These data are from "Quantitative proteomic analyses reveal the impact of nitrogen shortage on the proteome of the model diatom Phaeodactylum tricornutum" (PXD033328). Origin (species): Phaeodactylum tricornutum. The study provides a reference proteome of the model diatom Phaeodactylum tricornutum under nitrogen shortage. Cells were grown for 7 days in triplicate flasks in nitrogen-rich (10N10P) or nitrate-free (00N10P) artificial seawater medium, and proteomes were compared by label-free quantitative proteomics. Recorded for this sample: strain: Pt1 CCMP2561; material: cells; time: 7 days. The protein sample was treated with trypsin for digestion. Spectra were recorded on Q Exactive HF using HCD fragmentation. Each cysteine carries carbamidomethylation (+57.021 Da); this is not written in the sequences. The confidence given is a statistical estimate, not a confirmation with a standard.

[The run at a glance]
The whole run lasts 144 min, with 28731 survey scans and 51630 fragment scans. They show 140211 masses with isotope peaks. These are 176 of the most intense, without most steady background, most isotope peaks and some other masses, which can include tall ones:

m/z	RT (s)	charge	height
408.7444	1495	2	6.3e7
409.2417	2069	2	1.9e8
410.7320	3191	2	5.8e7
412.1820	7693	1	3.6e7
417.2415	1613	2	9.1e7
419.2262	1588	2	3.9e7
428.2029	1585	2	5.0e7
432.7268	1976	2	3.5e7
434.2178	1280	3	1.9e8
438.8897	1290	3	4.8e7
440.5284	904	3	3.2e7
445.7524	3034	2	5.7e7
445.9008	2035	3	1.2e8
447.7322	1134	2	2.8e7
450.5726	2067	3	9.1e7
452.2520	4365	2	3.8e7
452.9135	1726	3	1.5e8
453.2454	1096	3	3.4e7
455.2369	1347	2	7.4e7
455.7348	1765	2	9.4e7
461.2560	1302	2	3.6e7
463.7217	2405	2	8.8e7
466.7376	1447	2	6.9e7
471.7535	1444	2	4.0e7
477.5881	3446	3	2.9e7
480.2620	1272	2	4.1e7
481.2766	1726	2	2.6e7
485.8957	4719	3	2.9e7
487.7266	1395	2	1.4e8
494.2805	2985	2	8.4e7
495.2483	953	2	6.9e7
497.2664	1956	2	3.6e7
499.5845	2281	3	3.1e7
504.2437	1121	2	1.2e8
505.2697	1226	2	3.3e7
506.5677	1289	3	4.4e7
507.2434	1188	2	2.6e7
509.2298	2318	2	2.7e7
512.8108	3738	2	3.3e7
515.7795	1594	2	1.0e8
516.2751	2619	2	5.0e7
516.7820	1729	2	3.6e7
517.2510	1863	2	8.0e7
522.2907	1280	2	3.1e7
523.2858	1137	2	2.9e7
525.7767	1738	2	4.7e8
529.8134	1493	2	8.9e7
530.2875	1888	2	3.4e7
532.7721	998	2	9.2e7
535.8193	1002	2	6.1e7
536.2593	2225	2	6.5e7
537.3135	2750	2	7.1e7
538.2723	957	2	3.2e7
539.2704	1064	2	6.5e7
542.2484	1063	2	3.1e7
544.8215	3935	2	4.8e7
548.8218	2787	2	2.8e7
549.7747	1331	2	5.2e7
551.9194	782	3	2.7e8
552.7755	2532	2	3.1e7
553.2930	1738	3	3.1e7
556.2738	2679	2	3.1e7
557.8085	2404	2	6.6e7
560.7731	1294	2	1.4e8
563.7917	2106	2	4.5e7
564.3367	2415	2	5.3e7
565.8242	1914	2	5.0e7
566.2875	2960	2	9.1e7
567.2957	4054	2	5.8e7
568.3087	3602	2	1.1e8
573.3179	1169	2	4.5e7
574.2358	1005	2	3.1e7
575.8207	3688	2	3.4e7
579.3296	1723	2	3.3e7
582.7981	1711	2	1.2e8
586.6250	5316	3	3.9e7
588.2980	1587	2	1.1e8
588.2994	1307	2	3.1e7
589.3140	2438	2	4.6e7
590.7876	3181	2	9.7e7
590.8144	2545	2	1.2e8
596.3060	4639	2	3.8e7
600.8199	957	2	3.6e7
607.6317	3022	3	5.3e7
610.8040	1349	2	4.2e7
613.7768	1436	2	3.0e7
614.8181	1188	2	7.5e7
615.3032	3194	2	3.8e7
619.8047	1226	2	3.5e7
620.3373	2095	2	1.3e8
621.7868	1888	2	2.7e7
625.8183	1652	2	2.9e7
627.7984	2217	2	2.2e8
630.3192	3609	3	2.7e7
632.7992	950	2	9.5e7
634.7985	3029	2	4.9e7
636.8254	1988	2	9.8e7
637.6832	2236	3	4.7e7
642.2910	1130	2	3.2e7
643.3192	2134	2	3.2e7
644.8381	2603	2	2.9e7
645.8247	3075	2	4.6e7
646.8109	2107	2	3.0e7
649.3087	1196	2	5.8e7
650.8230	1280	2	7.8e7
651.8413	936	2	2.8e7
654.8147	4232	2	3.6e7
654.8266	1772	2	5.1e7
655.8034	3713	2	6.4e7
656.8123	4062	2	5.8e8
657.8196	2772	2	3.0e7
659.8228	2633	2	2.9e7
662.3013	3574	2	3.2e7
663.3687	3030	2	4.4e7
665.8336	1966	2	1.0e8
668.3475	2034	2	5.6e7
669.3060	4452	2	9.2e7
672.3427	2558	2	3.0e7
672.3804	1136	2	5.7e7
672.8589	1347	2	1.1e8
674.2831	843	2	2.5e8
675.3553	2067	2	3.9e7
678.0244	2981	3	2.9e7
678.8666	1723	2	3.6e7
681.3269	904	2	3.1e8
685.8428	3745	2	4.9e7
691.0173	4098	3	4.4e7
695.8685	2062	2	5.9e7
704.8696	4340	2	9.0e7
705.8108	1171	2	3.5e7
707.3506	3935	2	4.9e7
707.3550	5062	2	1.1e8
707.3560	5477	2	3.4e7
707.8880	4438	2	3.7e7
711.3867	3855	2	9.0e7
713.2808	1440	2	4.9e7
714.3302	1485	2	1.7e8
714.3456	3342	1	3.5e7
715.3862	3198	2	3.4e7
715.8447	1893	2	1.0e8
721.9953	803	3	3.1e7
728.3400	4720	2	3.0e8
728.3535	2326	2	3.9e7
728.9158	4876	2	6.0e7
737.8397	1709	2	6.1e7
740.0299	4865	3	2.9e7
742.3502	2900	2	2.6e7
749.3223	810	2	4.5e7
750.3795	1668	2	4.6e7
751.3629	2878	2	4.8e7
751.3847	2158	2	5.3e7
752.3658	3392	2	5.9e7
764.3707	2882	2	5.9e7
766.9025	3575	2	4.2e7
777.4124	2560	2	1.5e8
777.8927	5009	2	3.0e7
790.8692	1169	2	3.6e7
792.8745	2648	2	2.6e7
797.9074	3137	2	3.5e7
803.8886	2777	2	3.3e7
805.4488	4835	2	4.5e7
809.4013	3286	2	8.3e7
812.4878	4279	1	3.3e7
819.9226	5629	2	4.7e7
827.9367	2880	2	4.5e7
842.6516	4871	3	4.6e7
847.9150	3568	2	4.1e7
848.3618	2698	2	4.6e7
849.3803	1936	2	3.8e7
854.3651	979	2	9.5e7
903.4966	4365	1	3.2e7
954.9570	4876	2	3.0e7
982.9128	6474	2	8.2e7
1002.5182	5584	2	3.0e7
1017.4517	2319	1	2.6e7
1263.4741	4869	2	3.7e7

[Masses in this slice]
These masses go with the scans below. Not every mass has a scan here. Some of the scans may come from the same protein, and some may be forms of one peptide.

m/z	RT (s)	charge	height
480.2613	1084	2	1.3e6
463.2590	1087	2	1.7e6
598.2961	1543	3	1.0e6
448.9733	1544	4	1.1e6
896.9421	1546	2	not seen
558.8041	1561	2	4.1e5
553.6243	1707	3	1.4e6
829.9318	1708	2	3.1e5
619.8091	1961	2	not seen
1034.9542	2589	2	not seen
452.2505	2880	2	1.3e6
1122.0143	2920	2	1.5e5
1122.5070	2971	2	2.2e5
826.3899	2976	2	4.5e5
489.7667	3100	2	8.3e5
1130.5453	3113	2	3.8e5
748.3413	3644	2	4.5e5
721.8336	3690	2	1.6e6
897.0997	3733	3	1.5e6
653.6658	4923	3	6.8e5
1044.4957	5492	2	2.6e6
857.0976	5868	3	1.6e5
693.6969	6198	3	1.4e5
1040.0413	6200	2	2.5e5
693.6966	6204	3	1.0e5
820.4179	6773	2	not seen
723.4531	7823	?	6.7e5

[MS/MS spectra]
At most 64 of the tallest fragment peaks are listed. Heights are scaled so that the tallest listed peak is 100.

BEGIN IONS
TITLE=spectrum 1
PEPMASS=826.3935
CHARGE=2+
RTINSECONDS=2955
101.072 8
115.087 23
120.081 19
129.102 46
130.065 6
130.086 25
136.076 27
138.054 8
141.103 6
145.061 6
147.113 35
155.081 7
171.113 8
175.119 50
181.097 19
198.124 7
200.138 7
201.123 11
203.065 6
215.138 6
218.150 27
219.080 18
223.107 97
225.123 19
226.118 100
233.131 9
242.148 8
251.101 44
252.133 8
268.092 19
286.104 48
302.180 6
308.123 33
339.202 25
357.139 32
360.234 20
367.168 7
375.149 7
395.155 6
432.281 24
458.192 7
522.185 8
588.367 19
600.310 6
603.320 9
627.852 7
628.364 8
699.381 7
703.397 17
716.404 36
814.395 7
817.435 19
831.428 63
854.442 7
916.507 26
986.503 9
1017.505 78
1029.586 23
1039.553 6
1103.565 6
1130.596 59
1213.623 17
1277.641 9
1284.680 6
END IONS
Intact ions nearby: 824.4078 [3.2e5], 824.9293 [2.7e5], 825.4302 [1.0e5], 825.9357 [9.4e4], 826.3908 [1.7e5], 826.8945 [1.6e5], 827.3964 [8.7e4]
What each peak is: 175.119 [y1]; 203.065 [b2]; 286.104 [b3-H2O]; 357.139 [b4-H2O]; 360.234 [y3]; 375.149 [b4]; 522.185 [b5]; 603.320 [y5]; 699.381 [y6-NH3]; 716.404 [y6]; 814.395 [y7-NH3]; 831.428 [y7]; 1017.505 [y8]; 1130.596 [y9]; 1213.623 [y10-CH4SO]; 1277.641 [y10]
Top candidate: DSTAM[Oxidation]LWDLNEGKR
Posterior probability: 99%

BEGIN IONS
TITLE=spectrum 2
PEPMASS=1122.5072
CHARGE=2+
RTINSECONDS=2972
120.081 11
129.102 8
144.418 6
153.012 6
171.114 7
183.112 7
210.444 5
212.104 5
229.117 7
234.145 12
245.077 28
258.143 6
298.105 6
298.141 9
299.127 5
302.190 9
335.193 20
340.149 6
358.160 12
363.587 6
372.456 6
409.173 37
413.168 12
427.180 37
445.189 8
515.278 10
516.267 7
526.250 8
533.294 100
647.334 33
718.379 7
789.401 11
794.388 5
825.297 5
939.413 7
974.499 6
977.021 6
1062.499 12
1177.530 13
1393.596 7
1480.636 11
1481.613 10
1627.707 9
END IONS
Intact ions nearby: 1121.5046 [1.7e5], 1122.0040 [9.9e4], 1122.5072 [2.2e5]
What each peak is: 120.081 [imm. F]; 129.102 [y1-H2O]; 171.114 [int(VA)]; 212.104 [int(NP)]; 229.117 [int(DL)]; 234.145 [y2]; 245.077 [b2]; 258.143 [int(SVA)]; 335.193 [y3]; 340.149 [b3-H2O]; 358.160 [b3]; 427.180 [b4-H2O]; 445.189 [b4]; 515.278 [y5-H2O]; 516.267 [y5-NH3]; 526.250 [b5-H2O]; 533.294 [y5]; 647.334 [y6]; 718.379 [y7]; 789.401 [y8]; 1062.499 [y11]; 1177.530 [y12]; 1393.596 [y14]; 1480.636 [y15]; 1627.707 [y16]
Top candidate: EDLSVAFSSEN[Deamidated]GTDAANPTTSK as its M+2 isotope
Posterior probability: 90%

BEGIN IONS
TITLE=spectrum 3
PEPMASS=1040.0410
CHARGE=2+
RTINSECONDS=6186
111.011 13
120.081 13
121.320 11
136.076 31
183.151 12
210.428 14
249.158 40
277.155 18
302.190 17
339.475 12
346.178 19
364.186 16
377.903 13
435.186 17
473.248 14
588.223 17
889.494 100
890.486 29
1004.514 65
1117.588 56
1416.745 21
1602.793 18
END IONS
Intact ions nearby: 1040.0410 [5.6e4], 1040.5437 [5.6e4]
What each peak is: 120.081 [imm. F]; 136.076 [imm. Y]; 249.158 [a2]; 277.155 [b2]; 346.178 [b3-H2O]; 364.186 [b3]; 473.248 [y4]; 889.494 [y8]; 1004.514 [y9]; 1117.588 [y10]; 1416.745 [y13]; 1602.793 [y15]
Top candidate: LYSLDAGEIIN[Deamidated]GLVFSPNR
Posterior probability: 90%

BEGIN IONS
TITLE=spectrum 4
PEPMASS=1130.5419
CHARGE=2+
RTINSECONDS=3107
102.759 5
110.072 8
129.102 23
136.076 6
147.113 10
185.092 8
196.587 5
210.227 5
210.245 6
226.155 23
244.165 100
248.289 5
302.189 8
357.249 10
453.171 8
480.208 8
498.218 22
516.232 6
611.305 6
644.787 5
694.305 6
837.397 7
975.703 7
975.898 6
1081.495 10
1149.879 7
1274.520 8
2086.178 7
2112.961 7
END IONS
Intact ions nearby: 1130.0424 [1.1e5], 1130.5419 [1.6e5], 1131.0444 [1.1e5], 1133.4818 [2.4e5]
What each peak is: -
Top candidate: no confident match

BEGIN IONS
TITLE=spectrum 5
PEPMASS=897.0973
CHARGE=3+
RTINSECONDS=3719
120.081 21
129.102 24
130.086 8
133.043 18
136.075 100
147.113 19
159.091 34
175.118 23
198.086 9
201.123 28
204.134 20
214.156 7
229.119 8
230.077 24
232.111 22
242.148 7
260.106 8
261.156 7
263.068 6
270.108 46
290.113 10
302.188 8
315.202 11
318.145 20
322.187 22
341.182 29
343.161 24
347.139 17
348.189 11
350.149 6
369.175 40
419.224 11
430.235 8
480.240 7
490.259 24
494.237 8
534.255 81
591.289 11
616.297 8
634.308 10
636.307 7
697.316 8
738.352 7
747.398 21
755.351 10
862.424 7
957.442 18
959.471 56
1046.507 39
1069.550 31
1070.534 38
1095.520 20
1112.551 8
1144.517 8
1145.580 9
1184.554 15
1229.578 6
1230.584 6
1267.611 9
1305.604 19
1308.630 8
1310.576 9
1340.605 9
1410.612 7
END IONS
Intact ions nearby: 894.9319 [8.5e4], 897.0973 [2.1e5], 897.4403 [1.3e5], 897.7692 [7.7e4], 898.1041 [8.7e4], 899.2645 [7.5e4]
What each peak is: 129.102 [y1-H2O]; 130.086 [y1-NH3]; 133.043 [imm. C(cam)]; 136.075 [imm. Y]; 147.113 [y1]; 201.123 [int(TV)]; 204.134 [y2]; 229.119 [int(DL)]; 230.077 [b2]; 232.111 [int(VC-CO)]; 260.106 [int(VC)]; 261.156 [y3]; 270.108 [int(PDG)]; 343.161 [b3]; 347.139 [int(CVS)]; 348.189 [y4]; 369.175 [b7^2]; 419.224 [y5]; 480.240 [y11^2]; 490.259 [y6]; 634.308 [b12-H2O^2]; 636.307 [b6]; 747.398 [y9]; 862.424 [y10]; 957.442 [b9]; 959.471 [y11]; 1046.507 [y12]; 1070.534 [b10]; 1145.580 [y13]; 1184.554 [b11]; 1267.611 [b12-H2O]; 1305.604 [y14]
Top candidate: NDLVGHTGYLNTVCVSPDGSLAASGGK
Posterior probability: 99%

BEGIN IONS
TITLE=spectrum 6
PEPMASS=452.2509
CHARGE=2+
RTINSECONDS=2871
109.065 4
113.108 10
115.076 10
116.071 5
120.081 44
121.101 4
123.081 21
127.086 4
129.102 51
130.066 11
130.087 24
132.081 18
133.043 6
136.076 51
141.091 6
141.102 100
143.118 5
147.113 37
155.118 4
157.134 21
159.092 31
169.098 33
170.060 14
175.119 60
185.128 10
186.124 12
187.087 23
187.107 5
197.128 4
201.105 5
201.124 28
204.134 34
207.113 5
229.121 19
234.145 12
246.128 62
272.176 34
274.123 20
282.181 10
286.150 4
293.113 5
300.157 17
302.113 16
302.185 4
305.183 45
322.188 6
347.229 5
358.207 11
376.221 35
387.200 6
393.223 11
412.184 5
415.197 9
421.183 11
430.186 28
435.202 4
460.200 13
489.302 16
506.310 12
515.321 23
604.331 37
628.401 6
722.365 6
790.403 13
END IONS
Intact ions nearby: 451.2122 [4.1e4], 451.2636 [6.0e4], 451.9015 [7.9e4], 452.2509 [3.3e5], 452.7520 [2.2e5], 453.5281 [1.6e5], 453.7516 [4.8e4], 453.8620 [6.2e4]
What each peak is: 129.102 [y1-H2O]; 130.087 [y1-NH3]; 147.113 [y1]; 159.092 [imm. W]; 186.124 [y2-H2O]; 187.107 [y2-NH3]; 204.134 [y2]; 272.176 [a2]; 300.157 [int(DIA)]; 305.183 [y3]; 358.207 [y4-H2O]; 376.221 [y4]; 387.200 [a3]; 415.197 [b3]; 489.302 [y5]; 604.331 [y6]; 790.403 [y7]
Top candidate: LWDIATGK
Posterior probability: 99%

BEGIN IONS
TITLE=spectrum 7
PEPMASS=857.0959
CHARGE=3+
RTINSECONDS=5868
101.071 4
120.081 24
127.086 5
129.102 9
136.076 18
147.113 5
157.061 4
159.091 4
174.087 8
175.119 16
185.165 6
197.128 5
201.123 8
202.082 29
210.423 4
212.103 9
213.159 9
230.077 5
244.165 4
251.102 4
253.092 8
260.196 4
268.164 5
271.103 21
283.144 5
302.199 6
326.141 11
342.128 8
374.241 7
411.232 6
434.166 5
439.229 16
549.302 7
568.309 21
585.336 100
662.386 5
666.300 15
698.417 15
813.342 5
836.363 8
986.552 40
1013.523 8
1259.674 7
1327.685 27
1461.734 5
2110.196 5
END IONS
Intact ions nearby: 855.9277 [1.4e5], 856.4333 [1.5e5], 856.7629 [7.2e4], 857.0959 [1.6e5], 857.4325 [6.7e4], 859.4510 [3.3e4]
What each peak is: 159.091 [imm. W]; 175.119 [y1]; 342.128 [int(PED)]; 549.302 [y5]; 662.386 [y6]; 666.300 [b6]; 836.363 [b8-H2O]; 986.552 [y9]; 1327.685 [y12]
Top candidate: GHGDWITSLATTPEDPNLLLSSSR as its M+2 isotope
Posterior probability: 90%

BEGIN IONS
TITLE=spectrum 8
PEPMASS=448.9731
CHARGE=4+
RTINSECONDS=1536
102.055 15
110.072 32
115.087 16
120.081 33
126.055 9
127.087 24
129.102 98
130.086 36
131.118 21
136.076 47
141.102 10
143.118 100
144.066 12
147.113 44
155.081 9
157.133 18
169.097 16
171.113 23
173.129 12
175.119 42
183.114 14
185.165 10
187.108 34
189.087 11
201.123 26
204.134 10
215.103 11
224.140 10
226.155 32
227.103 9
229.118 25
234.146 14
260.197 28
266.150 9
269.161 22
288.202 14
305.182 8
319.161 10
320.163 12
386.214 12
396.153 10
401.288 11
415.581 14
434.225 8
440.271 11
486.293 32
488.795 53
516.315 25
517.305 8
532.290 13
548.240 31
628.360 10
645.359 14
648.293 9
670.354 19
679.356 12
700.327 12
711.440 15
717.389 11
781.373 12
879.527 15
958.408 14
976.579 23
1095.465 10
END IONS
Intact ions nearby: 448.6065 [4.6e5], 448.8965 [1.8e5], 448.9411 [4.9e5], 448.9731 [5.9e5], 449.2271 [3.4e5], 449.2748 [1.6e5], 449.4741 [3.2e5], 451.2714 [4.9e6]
What each peak is: 102.055 [imm. E]; 110.072 [imm. H]; 129.102 [y1-H2O]; 130.086 [y1-NH3]; 143.118 [a2]; 147.113 [y1]; 171.113 [b2]; 234.146 [y2]; 305.182 [y3]; 396.153 [int(HEE)]; 434.225 [y4]; 548.240 [y9^2]; 648.293 [y11^2]; 700.327 [y6]; 958.408 [y8]; 1095.465 [y9]
Top candidate: AVLDVSIHEEHEEASK
Posterior probability: 99%

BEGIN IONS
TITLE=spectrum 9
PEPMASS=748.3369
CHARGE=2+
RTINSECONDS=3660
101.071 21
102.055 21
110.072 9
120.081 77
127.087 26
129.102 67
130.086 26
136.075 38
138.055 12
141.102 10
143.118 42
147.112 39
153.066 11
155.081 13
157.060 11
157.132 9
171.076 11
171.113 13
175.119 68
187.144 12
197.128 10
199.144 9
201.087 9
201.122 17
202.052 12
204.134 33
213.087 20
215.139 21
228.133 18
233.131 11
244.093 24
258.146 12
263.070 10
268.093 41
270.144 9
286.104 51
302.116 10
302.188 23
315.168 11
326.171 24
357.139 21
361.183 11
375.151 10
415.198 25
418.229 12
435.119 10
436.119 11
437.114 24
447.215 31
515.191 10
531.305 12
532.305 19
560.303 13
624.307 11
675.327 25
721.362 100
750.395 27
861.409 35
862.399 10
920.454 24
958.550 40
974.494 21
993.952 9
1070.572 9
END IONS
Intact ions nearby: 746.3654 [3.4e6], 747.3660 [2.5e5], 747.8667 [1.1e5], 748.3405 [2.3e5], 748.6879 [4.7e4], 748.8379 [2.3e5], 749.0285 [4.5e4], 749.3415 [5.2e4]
Against scan 1, the neutral mass is about 156.11 Da lighter. The peaks in common include that scan's b4. Shifted by that mass: scan 1's y5 to 447.215 (y4 here), y6 to 560.303 (y5 here), y7 to 675.327 (y6 here), y8 to 861.409 (y7 here), y9 to 974.494 (y8 here).
What each peak is: 102.055 [imm. E]; 129.102 [y1-H2O]; 130.086 [y1-NH3]; 147.112 [y1]; 204.134 [y2]; 286.104 [b3-H2O]; 315.168 [y3-H2O]; 357.139 [b4-H2O]; 375.151 [b4]; 415.198 [int(LWD)]; 447.215 [y4]; 560.303 [y5]; 675.327 [y6]; 861.409 [y7]; 974.494 [y8]
Top candidate: DSTAM[Oxidation]LWDLNEGK
Posterior probability: 99%

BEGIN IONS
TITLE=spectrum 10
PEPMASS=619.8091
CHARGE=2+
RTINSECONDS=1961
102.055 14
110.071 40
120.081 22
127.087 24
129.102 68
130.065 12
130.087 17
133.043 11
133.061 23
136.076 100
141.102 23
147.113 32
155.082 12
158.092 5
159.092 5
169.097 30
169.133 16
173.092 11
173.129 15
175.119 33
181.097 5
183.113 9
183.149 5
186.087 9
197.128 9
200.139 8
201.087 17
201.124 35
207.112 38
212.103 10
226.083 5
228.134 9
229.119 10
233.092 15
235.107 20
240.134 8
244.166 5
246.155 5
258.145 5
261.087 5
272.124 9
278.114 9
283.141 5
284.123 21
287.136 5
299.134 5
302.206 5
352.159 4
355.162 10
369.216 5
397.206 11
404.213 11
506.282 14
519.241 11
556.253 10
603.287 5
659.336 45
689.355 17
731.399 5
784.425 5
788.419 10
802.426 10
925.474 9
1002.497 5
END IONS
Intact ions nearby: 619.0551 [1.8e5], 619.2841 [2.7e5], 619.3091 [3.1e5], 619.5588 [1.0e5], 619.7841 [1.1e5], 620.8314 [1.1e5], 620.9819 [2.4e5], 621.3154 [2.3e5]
What each peak is: 102.055 [imm. E]; 129.102 [y1-H2O]; 130.087 [y1-NH3]; 136.076 [imm. Y]; 147.113 [y1]; 207.112 [a2]; 235.107 [b2]; 258.145 [y2-H2O]; 272.124 [int(AEA)]; 404.213 [y4]; 519.241 [y5]; 731.399 [y7]; 784.425 [y8-H2O]; 802.426 [y8]; 1002.497 [y10]
Top candidate: AYAEAIVDGAEK as its M+2 isotope
Posterior probability: 99%

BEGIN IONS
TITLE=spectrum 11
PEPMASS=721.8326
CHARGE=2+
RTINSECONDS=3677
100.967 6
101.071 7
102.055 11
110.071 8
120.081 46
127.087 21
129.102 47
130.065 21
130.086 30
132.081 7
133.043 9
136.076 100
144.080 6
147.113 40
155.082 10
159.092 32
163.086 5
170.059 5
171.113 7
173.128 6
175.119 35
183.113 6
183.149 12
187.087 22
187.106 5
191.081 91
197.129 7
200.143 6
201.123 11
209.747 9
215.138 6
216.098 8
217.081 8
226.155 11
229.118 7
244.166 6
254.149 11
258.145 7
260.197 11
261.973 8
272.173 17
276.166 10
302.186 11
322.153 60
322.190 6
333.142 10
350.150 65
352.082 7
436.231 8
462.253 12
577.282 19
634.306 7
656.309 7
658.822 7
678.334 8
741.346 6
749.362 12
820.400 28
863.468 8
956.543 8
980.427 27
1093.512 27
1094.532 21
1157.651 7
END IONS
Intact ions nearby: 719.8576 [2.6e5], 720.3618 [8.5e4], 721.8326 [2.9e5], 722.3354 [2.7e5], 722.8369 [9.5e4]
What each peak is: 129.102 [y1-H2O]; 130.086 [y1-NH3]; 133.043 [imm. C(cam)]; 136.076 [imm. Y]; 147.113 [y1]; 159.092 [imm. W]; 173.128 [int(SI-CO)]; 183.113 [int(SI-H2O)]; 201.123 [int(SI)]; 217.081 [int(TD)]; 260.197 [y2]; 322.153 [a2]; 350.150 [b2]; 462.253 [y4]; 577.282 [y5]; 678.334 [y6]; 749.362 [y7]; 820.400 [y8]; 980.427 [y9]; 1093.512 [y10]
Top candidate: YWLCAATDDSIK
Posterior probability: 99%

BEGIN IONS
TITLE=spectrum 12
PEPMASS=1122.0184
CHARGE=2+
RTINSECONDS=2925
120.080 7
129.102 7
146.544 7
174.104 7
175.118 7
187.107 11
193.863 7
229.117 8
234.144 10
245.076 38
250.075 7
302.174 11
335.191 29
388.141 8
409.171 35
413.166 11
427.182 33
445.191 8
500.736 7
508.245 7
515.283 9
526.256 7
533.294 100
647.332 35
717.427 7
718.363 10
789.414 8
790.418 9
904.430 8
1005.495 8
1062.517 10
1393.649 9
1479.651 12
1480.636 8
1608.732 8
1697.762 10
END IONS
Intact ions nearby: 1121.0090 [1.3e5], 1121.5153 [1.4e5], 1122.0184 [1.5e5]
What each peak is: 120.080 [imm. F]; 129.102 [y1-H2O]; 187.107 [int(SV)]; 229.117 [int(DL)]; 234.144 [y2]; 245.076 [b2]; 335.191 [y3]; 427.182 [b4-H2O]; 445.191 [b4]; 515.283 [y5-H2O]; 526.256 [b5-H2O]; 533.294 [y5]; 647.332 [y6]; 718.363 [y7]; 789.414 [y8]; 790.418 [y8 iso1]; 904.430 [y9]; 1005.495 [y10]; 1062.517 [y11]; 1479.651 [y15]; 1608.732 [y16-H2O]; 1697.762 [y17]
Top candidate: EDLSVAFSSENGTDAANPTTSK as its M+2 isotope
Posterior probability: 99%

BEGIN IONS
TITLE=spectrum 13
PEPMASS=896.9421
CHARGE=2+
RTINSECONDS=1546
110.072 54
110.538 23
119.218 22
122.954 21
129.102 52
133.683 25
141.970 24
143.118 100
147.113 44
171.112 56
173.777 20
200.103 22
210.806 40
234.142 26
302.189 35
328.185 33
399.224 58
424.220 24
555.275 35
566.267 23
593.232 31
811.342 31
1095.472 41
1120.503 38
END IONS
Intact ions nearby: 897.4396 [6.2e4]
The same neutral mass as scan 8, at another charge and at about the same time. The peaks in common include that scan's b2, y1, y2 and y9.
What each peak is: 110.072 [imm. H]; 129.102 [y1-H2O]; 143.118 [a2]; 147.113 [y1]; 171.112 [b2]; 234.142 [y2]; 328.185 [int(VLD)]; 399.224 [b4]; 1095.472 [y9]
Top candidate: AVLDVSIHEEHEEASK
Posterior probability: 90%

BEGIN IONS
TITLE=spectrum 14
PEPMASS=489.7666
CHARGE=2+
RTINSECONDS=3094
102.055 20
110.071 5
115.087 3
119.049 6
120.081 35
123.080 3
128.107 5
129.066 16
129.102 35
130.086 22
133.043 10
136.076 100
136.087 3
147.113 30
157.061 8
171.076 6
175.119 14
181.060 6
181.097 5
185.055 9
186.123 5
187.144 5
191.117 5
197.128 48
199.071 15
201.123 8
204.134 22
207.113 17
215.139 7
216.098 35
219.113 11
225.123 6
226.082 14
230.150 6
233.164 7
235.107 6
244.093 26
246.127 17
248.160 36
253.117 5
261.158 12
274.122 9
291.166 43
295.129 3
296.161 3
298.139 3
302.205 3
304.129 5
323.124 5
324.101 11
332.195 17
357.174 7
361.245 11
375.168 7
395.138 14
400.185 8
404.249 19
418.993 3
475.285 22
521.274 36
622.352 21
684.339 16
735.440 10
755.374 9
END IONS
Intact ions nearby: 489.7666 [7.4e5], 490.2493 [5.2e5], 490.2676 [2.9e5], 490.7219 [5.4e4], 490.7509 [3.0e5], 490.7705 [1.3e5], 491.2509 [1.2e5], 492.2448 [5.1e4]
What each peak is: 102.055 [imm. E]; 120.081 [imm. F]; 129.102 [y1-H2O]; 130.086 [y1-NH3]; 147.113 [y1]; 186.123 [y2-H2O]; 204.134 [y2]; 216.098 [a2]; 226.082 [b2-H2O]; 244.093 [b2]; 291.166 [y3]; 332.195 [int(LFA)]; 357.174 [b3]; 404.249 [y4]; 475.285 [y5]; 622.352 [y6]; 735.440 [y7]
Top candidate: NELFALSGK
Posterior probability: 99%

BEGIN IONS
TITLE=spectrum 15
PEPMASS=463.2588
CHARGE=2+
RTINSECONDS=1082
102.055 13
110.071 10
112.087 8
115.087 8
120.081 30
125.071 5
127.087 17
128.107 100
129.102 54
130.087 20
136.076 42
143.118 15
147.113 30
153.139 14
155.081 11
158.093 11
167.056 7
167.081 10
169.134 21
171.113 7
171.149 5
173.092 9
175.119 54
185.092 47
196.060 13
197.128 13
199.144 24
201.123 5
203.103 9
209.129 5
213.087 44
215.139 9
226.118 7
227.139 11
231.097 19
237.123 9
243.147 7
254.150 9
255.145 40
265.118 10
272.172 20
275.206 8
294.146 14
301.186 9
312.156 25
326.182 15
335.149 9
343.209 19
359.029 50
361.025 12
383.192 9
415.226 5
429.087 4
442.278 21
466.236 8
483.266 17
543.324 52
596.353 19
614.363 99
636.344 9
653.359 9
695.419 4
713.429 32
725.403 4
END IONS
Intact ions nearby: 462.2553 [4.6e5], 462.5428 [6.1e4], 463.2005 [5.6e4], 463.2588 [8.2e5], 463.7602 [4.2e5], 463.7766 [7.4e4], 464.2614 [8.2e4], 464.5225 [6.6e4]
What each peak is: 102.055 [imm. E]; 112.087 [imm. R-NH3]; 158.093 [y1-NH3]; 175.119 [y1]; 203.103 [a2]; 213.087 [b2-H2O]; 231.097 [b2]; 312.156 [b3-H2O]; 466.236 [y4-NH3]; 483.266 [y4]; 596.353 [y5]; 695.419 [y6]
Top candidate: TEVLPPNR
Posterior probability: 95%

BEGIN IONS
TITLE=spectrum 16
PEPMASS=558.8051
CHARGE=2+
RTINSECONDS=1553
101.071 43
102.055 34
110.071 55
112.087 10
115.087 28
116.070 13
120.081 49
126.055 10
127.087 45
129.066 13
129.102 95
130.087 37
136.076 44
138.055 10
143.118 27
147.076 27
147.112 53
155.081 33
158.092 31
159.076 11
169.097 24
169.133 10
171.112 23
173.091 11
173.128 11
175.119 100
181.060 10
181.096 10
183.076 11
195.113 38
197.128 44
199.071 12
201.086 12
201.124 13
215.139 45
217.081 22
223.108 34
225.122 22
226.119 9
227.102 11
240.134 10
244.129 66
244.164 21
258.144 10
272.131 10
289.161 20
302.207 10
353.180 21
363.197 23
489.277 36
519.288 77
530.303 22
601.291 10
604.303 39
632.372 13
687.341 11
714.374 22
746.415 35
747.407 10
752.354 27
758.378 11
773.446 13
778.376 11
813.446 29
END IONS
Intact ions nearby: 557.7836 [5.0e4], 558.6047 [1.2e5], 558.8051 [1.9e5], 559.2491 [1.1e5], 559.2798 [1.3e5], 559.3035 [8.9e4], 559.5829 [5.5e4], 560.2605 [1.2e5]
What each peak is: 101.071 [imm. Q]; 102.055 [a1]; 112.087 [imm. R-NH3]; 158.092 [y1-NH3]; 175.119 [y1]; 215.139 [a2]; 225.122 [b2-H2O]; 226.119 [int(GVS-H2O)]; 244.129 [int(GVS)]; 353.180 [b3-H2O]; 363.197 [y3]; 519.288 [y5]; 632.372 [y6]; 746.415 [y7]
Top candidate: ELQNLGVSTR
Posterior probability: 99%

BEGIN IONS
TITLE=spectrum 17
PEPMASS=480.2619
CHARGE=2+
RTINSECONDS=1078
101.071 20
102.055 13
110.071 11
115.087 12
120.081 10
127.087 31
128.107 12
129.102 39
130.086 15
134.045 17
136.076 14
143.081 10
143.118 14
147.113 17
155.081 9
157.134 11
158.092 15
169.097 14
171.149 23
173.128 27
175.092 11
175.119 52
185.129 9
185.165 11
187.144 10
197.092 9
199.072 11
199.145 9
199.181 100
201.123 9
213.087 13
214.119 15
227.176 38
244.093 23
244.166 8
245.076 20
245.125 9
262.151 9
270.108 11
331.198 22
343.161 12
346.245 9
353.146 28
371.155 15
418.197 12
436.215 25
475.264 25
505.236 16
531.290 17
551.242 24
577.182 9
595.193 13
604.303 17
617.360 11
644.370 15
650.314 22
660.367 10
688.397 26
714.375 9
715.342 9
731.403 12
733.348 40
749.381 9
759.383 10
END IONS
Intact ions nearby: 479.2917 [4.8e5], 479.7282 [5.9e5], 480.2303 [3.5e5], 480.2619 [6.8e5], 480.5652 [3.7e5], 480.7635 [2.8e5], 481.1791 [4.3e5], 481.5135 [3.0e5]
What each peak is: 102.055 [a1]; 158.092 [y1-NH3]; 175.119 [y1]; 199.072 [b2-H2O]; 245.125 [y2-NH3]; 262.151 [y2]; 531.290 [y5]; 644.370 [y6]
Top candidate: ESVIATPSR
Posterior probability: 70%
Other possibilities: something else [30%]

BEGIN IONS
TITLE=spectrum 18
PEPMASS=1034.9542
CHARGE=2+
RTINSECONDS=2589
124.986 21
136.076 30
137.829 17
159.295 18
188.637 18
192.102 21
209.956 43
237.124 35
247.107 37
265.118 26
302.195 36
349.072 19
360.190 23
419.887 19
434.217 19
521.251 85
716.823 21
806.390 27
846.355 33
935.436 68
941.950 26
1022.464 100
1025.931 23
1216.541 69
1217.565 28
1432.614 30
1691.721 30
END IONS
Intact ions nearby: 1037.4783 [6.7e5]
What each peak is: 136.076 [imm. Y]; 237.124 [a2]; 247.107 [b2-H2O]; 265.118 [b2]; 360.190 [b3-H2O]; 434.217 [y3]; 521.251 [y4]; 716.823 [y12^2]; 806.390 [y6]; 846.355 [y15^2]; 935.436 [y7]; 1022.464 [y8]; 1025.931 [prec-H2O^2]; 1216.541 [y10]; 1432.614 [y12]; 1691.721 [y15]
Top candidate: YTISGDSEGHSEWVSCVR
Posterior probability: 99%

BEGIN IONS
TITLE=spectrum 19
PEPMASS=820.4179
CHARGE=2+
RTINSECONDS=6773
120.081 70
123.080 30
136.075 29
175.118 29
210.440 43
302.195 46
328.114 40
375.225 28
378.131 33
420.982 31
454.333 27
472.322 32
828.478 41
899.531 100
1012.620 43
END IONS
What each peak is: 175.118 [y1]; 328.114 [int(PDD)]; 472.322 [y4]; 828.478 [y7]; 899.531 [y8]; 1012.620 [y9]
Top candidate: DNPDDALAQIDAILR
Posterior probability: 90%

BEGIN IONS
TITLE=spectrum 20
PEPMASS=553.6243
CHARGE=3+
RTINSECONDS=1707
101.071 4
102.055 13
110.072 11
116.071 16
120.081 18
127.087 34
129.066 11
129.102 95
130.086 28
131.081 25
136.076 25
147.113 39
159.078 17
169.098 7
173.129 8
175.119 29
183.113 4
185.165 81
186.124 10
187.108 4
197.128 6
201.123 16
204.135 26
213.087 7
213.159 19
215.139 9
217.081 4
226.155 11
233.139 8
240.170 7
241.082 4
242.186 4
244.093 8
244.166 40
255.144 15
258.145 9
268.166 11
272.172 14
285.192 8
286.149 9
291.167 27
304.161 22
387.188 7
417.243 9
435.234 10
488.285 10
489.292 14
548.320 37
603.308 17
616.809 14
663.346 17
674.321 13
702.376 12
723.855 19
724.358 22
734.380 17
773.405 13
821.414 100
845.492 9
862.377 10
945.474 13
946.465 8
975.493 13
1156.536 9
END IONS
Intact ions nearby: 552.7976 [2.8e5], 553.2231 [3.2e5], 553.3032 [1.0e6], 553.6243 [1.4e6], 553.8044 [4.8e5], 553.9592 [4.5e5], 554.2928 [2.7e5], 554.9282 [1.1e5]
What each peak is: 102.055 [imm. E]; 129.102 [y1-H2O]; 130.086 [y1-NH3]; 147.113 [y1]; 185.165 [a2]; 186.124 [y2-H2O]; 187.108 [y2-NH3]; 204.135 [y2]; 213.159 [b2]; 291.167 [y3]; 616.809 [y11^2]; 674.321 [y12^2]; 723.855 [y13^2]; 724.358 [y13^2 iso1]; 862.377 [y8]
Top candidate: IVVDTLRPEESESGK
Posterior probability: 99%

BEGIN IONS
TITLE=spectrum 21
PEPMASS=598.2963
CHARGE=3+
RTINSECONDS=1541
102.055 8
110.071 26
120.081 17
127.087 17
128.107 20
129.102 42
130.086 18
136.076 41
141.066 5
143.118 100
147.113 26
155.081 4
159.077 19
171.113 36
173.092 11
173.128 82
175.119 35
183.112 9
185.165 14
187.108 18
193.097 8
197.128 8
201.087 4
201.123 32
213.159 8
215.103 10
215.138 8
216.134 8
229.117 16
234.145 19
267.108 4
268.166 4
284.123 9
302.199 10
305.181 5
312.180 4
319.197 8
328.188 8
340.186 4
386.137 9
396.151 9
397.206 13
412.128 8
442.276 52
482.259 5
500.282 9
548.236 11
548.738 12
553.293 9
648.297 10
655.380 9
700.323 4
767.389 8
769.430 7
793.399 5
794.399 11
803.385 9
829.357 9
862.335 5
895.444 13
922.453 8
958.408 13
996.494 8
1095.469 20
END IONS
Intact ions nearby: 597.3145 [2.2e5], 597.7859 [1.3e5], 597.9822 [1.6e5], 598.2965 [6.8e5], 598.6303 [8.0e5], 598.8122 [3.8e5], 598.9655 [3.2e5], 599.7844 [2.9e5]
Same neutral mass as scan 13, in a different charge state and at about the same time. Shared peaks include that scan's b2, y1, y2 and y9.
What each peak is: 102.055 [imm. E]; 110.071 [imm. H]; 129.102 [y1-H2O]; 130.086 [y1-NH3]; 143.118 [a2]; 147.113 [y1]; 171.113 [b2]; 216.134 [y2-H2O]; 234.145 [y2]; 305.181 [y3]; 328.188 [int(VLD)]; 396.151 [int(HEE)]; 548.236 [y9^2]; 548.738 [y9^2 iso1]; 648.297 [y11^2]; 700.323 [y6]; 958.408 [y8]; 1095.469 [y9]
Top candidate: AVLDVSIHEEHEEASK
Posterior probability: 99%
Likely interfering peptide: SITGADVAYTAK/2 at m/z 598.81, with 201.123 [b2]; 319.197 [y3]; 482.259 [y4]; 553.293 [y5]; 767.389 [y7]; 996.494 [y10]

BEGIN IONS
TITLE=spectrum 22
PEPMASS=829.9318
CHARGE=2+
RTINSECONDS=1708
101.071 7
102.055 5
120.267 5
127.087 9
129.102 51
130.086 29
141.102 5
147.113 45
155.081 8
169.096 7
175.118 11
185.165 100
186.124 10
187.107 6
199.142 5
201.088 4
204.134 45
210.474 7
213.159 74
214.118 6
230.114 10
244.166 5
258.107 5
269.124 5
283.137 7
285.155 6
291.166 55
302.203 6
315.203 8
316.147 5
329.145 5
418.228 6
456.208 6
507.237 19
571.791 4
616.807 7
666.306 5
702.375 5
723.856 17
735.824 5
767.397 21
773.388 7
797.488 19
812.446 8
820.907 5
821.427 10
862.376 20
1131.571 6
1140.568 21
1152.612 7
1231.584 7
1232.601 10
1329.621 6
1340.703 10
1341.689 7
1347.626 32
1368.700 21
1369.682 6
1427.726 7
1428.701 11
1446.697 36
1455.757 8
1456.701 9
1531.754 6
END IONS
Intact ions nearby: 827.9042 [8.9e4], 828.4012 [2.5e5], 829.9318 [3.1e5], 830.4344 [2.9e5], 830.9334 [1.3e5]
The same neutral mass as scan 20, in a different charge state and at about the same time. Recurring here: scan 20's b2, y1, y2, y3, y8, y11^2 and y13^2.
What each peak is: 102.055 [imm. E]; 129.102 [y1-H2O]; 130.086 [y1-NH3]; 147.113 [y1]; 185.165 [a2]; 186.124 [y2-H2O]; 187.107 [y2-NH3]; 199.142 [int(VV)]; 204.134 [y2]; 213.159 [b2]; 291.166 [y3]; 316.147 [int(VDT)]; 507.237 [y5]; 616.807 [y11^2]; 723.856 [y13^2]; 773.388 [y14^2]; 797.488 [b7]; 821.427 [prec-NH3^2]; 862.376 [y8]; 1131.571 [y10]; 1152.612 [b10]; 1232.601 [y11]; 1329.621 [y12-H2O]; 1340.703 [a12]; 1347.626 [y12]; 1368.700 [b12]; 1428.701 [y13-H2O]; 1446.697 [y13]
Top candidate: IVVDTLRPEESESGK
Posterior probability: 99%

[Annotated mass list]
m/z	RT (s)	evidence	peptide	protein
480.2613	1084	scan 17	ESVIATPSR (uncertain)	Uncharacterized protein (A0A8J9X3W9), if the peptide is right
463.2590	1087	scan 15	TEVLPPNR	Uncharacterized protein (A0A8J9S2C5)
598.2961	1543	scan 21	AVLDVSIHEEHEEASK	Uncharacterized protein (A0A8J9S2C5)
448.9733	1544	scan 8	AVLDVSIHEEHEEASK	Uncharacterized protein (A0A8J9S2C5)
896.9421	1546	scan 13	AVLDVSIHEEHEEASK	Uncharacterized protein (A0A8J9S2C5)
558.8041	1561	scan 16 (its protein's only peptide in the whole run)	ELQNLGVSTR	SAP domain-containing protein (A0A8J9X917) (rests on one peptide)
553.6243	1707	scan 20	IVVDTLRPEESESGK	Uncharacterized protein (B7G365)
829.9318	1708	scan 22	IVVDTLRPEESESGK	Uncharacterized protein (B7G365)
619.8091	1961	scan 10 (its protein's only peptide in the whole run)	AYAEAIVDGAEK as its M+2 isotope	SAP domain-containing protein (A0A8J9X917) (rests on one peptide)
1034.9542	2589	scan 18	YTISGDSEGHSEWVSCVR	Uncharacterized protein (B7G365)
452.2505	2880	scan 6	LWDIATGK	Uncharacterized protein (B7G365)
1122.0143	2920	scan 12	EDLSVAFSSENGTDAANPTTSK as its M+2 isotope	Uncharacterized protein (A0A8J9S2C5)
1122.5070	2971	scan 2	EDLSVAFSSEN[Deamidated]GTDAANPTTSK as its M+2 isotope	Uncharacterized protein (A0A8J9S2C5)
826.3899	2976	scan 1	DSTAM[Oxidation]LWDLNEGKR	Uncharacterized protein (B7G365)
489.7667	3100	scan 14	NELFALSGK	Uncharacterized protein (A0A8J9S2C5)
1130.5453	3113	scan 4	unassigned	-
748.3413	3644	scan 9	DSTAM[Oxidation]LWDLNEGK	Uncharacterized protein (B7G365)
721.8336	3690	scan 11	YWLCAATDDSIK	Uncharacterized protein (B7G365)
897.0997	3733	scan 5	NDLVGHTGYLNTVCVSPDGSLAASGGK	Uncharacterized protein (B7G365)
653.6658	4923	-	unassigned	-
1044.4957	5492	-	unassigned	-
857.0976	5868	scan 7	GHGDWITSLATTPEDPNLLLSSSR as its M+2 isotope	Uncharacterized protein (B7G365)
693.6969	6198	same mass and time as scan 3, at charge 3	LYSLDAGEIIN[Deamidated]GLVFSPNR	Uncharacterized protein (B7G365)
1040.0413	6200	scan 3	LYSLDAGEIIN[Deamidated]GLVFSPNR	Uncharacterized protein (B7G365)
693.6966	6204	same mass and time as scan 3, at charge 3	LYSLDAGEIIN[Deamidated]GLVFSPNR	Uncharacterized protein (B7G365)
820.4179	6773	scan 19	DNPDDALAQIDAILR	Uncharacterized protein (A0A8J9X3W9)
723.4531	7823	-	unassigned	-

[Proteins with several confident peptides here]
- Scans 1, 3, 5, 6, 7, 9, 11, 18, 20 and 22: 9 peptides of Uncharacterized protein (PHATRDRAFT_28694, B7G365). These scans cover residues 14-37, 94-101, 145-162, 193-264 and 272-286 of its 316 residues.
- Scans 2, 8, 12, 13, 14, 15 and 21: 4 peptides of Uncharacterized protein (PTTT1_LOCUS11125, A0A8J9S2C5). These scans cover residues 41-62, 161-168, 215-223 and 299-314 of its 354 residues.
- Scans 10 and 16: 2 peptides of SAP domain-containing protein (PTTT1_LOCUS54903, A0A8J9X917). These scans cover residues 158-167 and 178-189 of its 227 residues.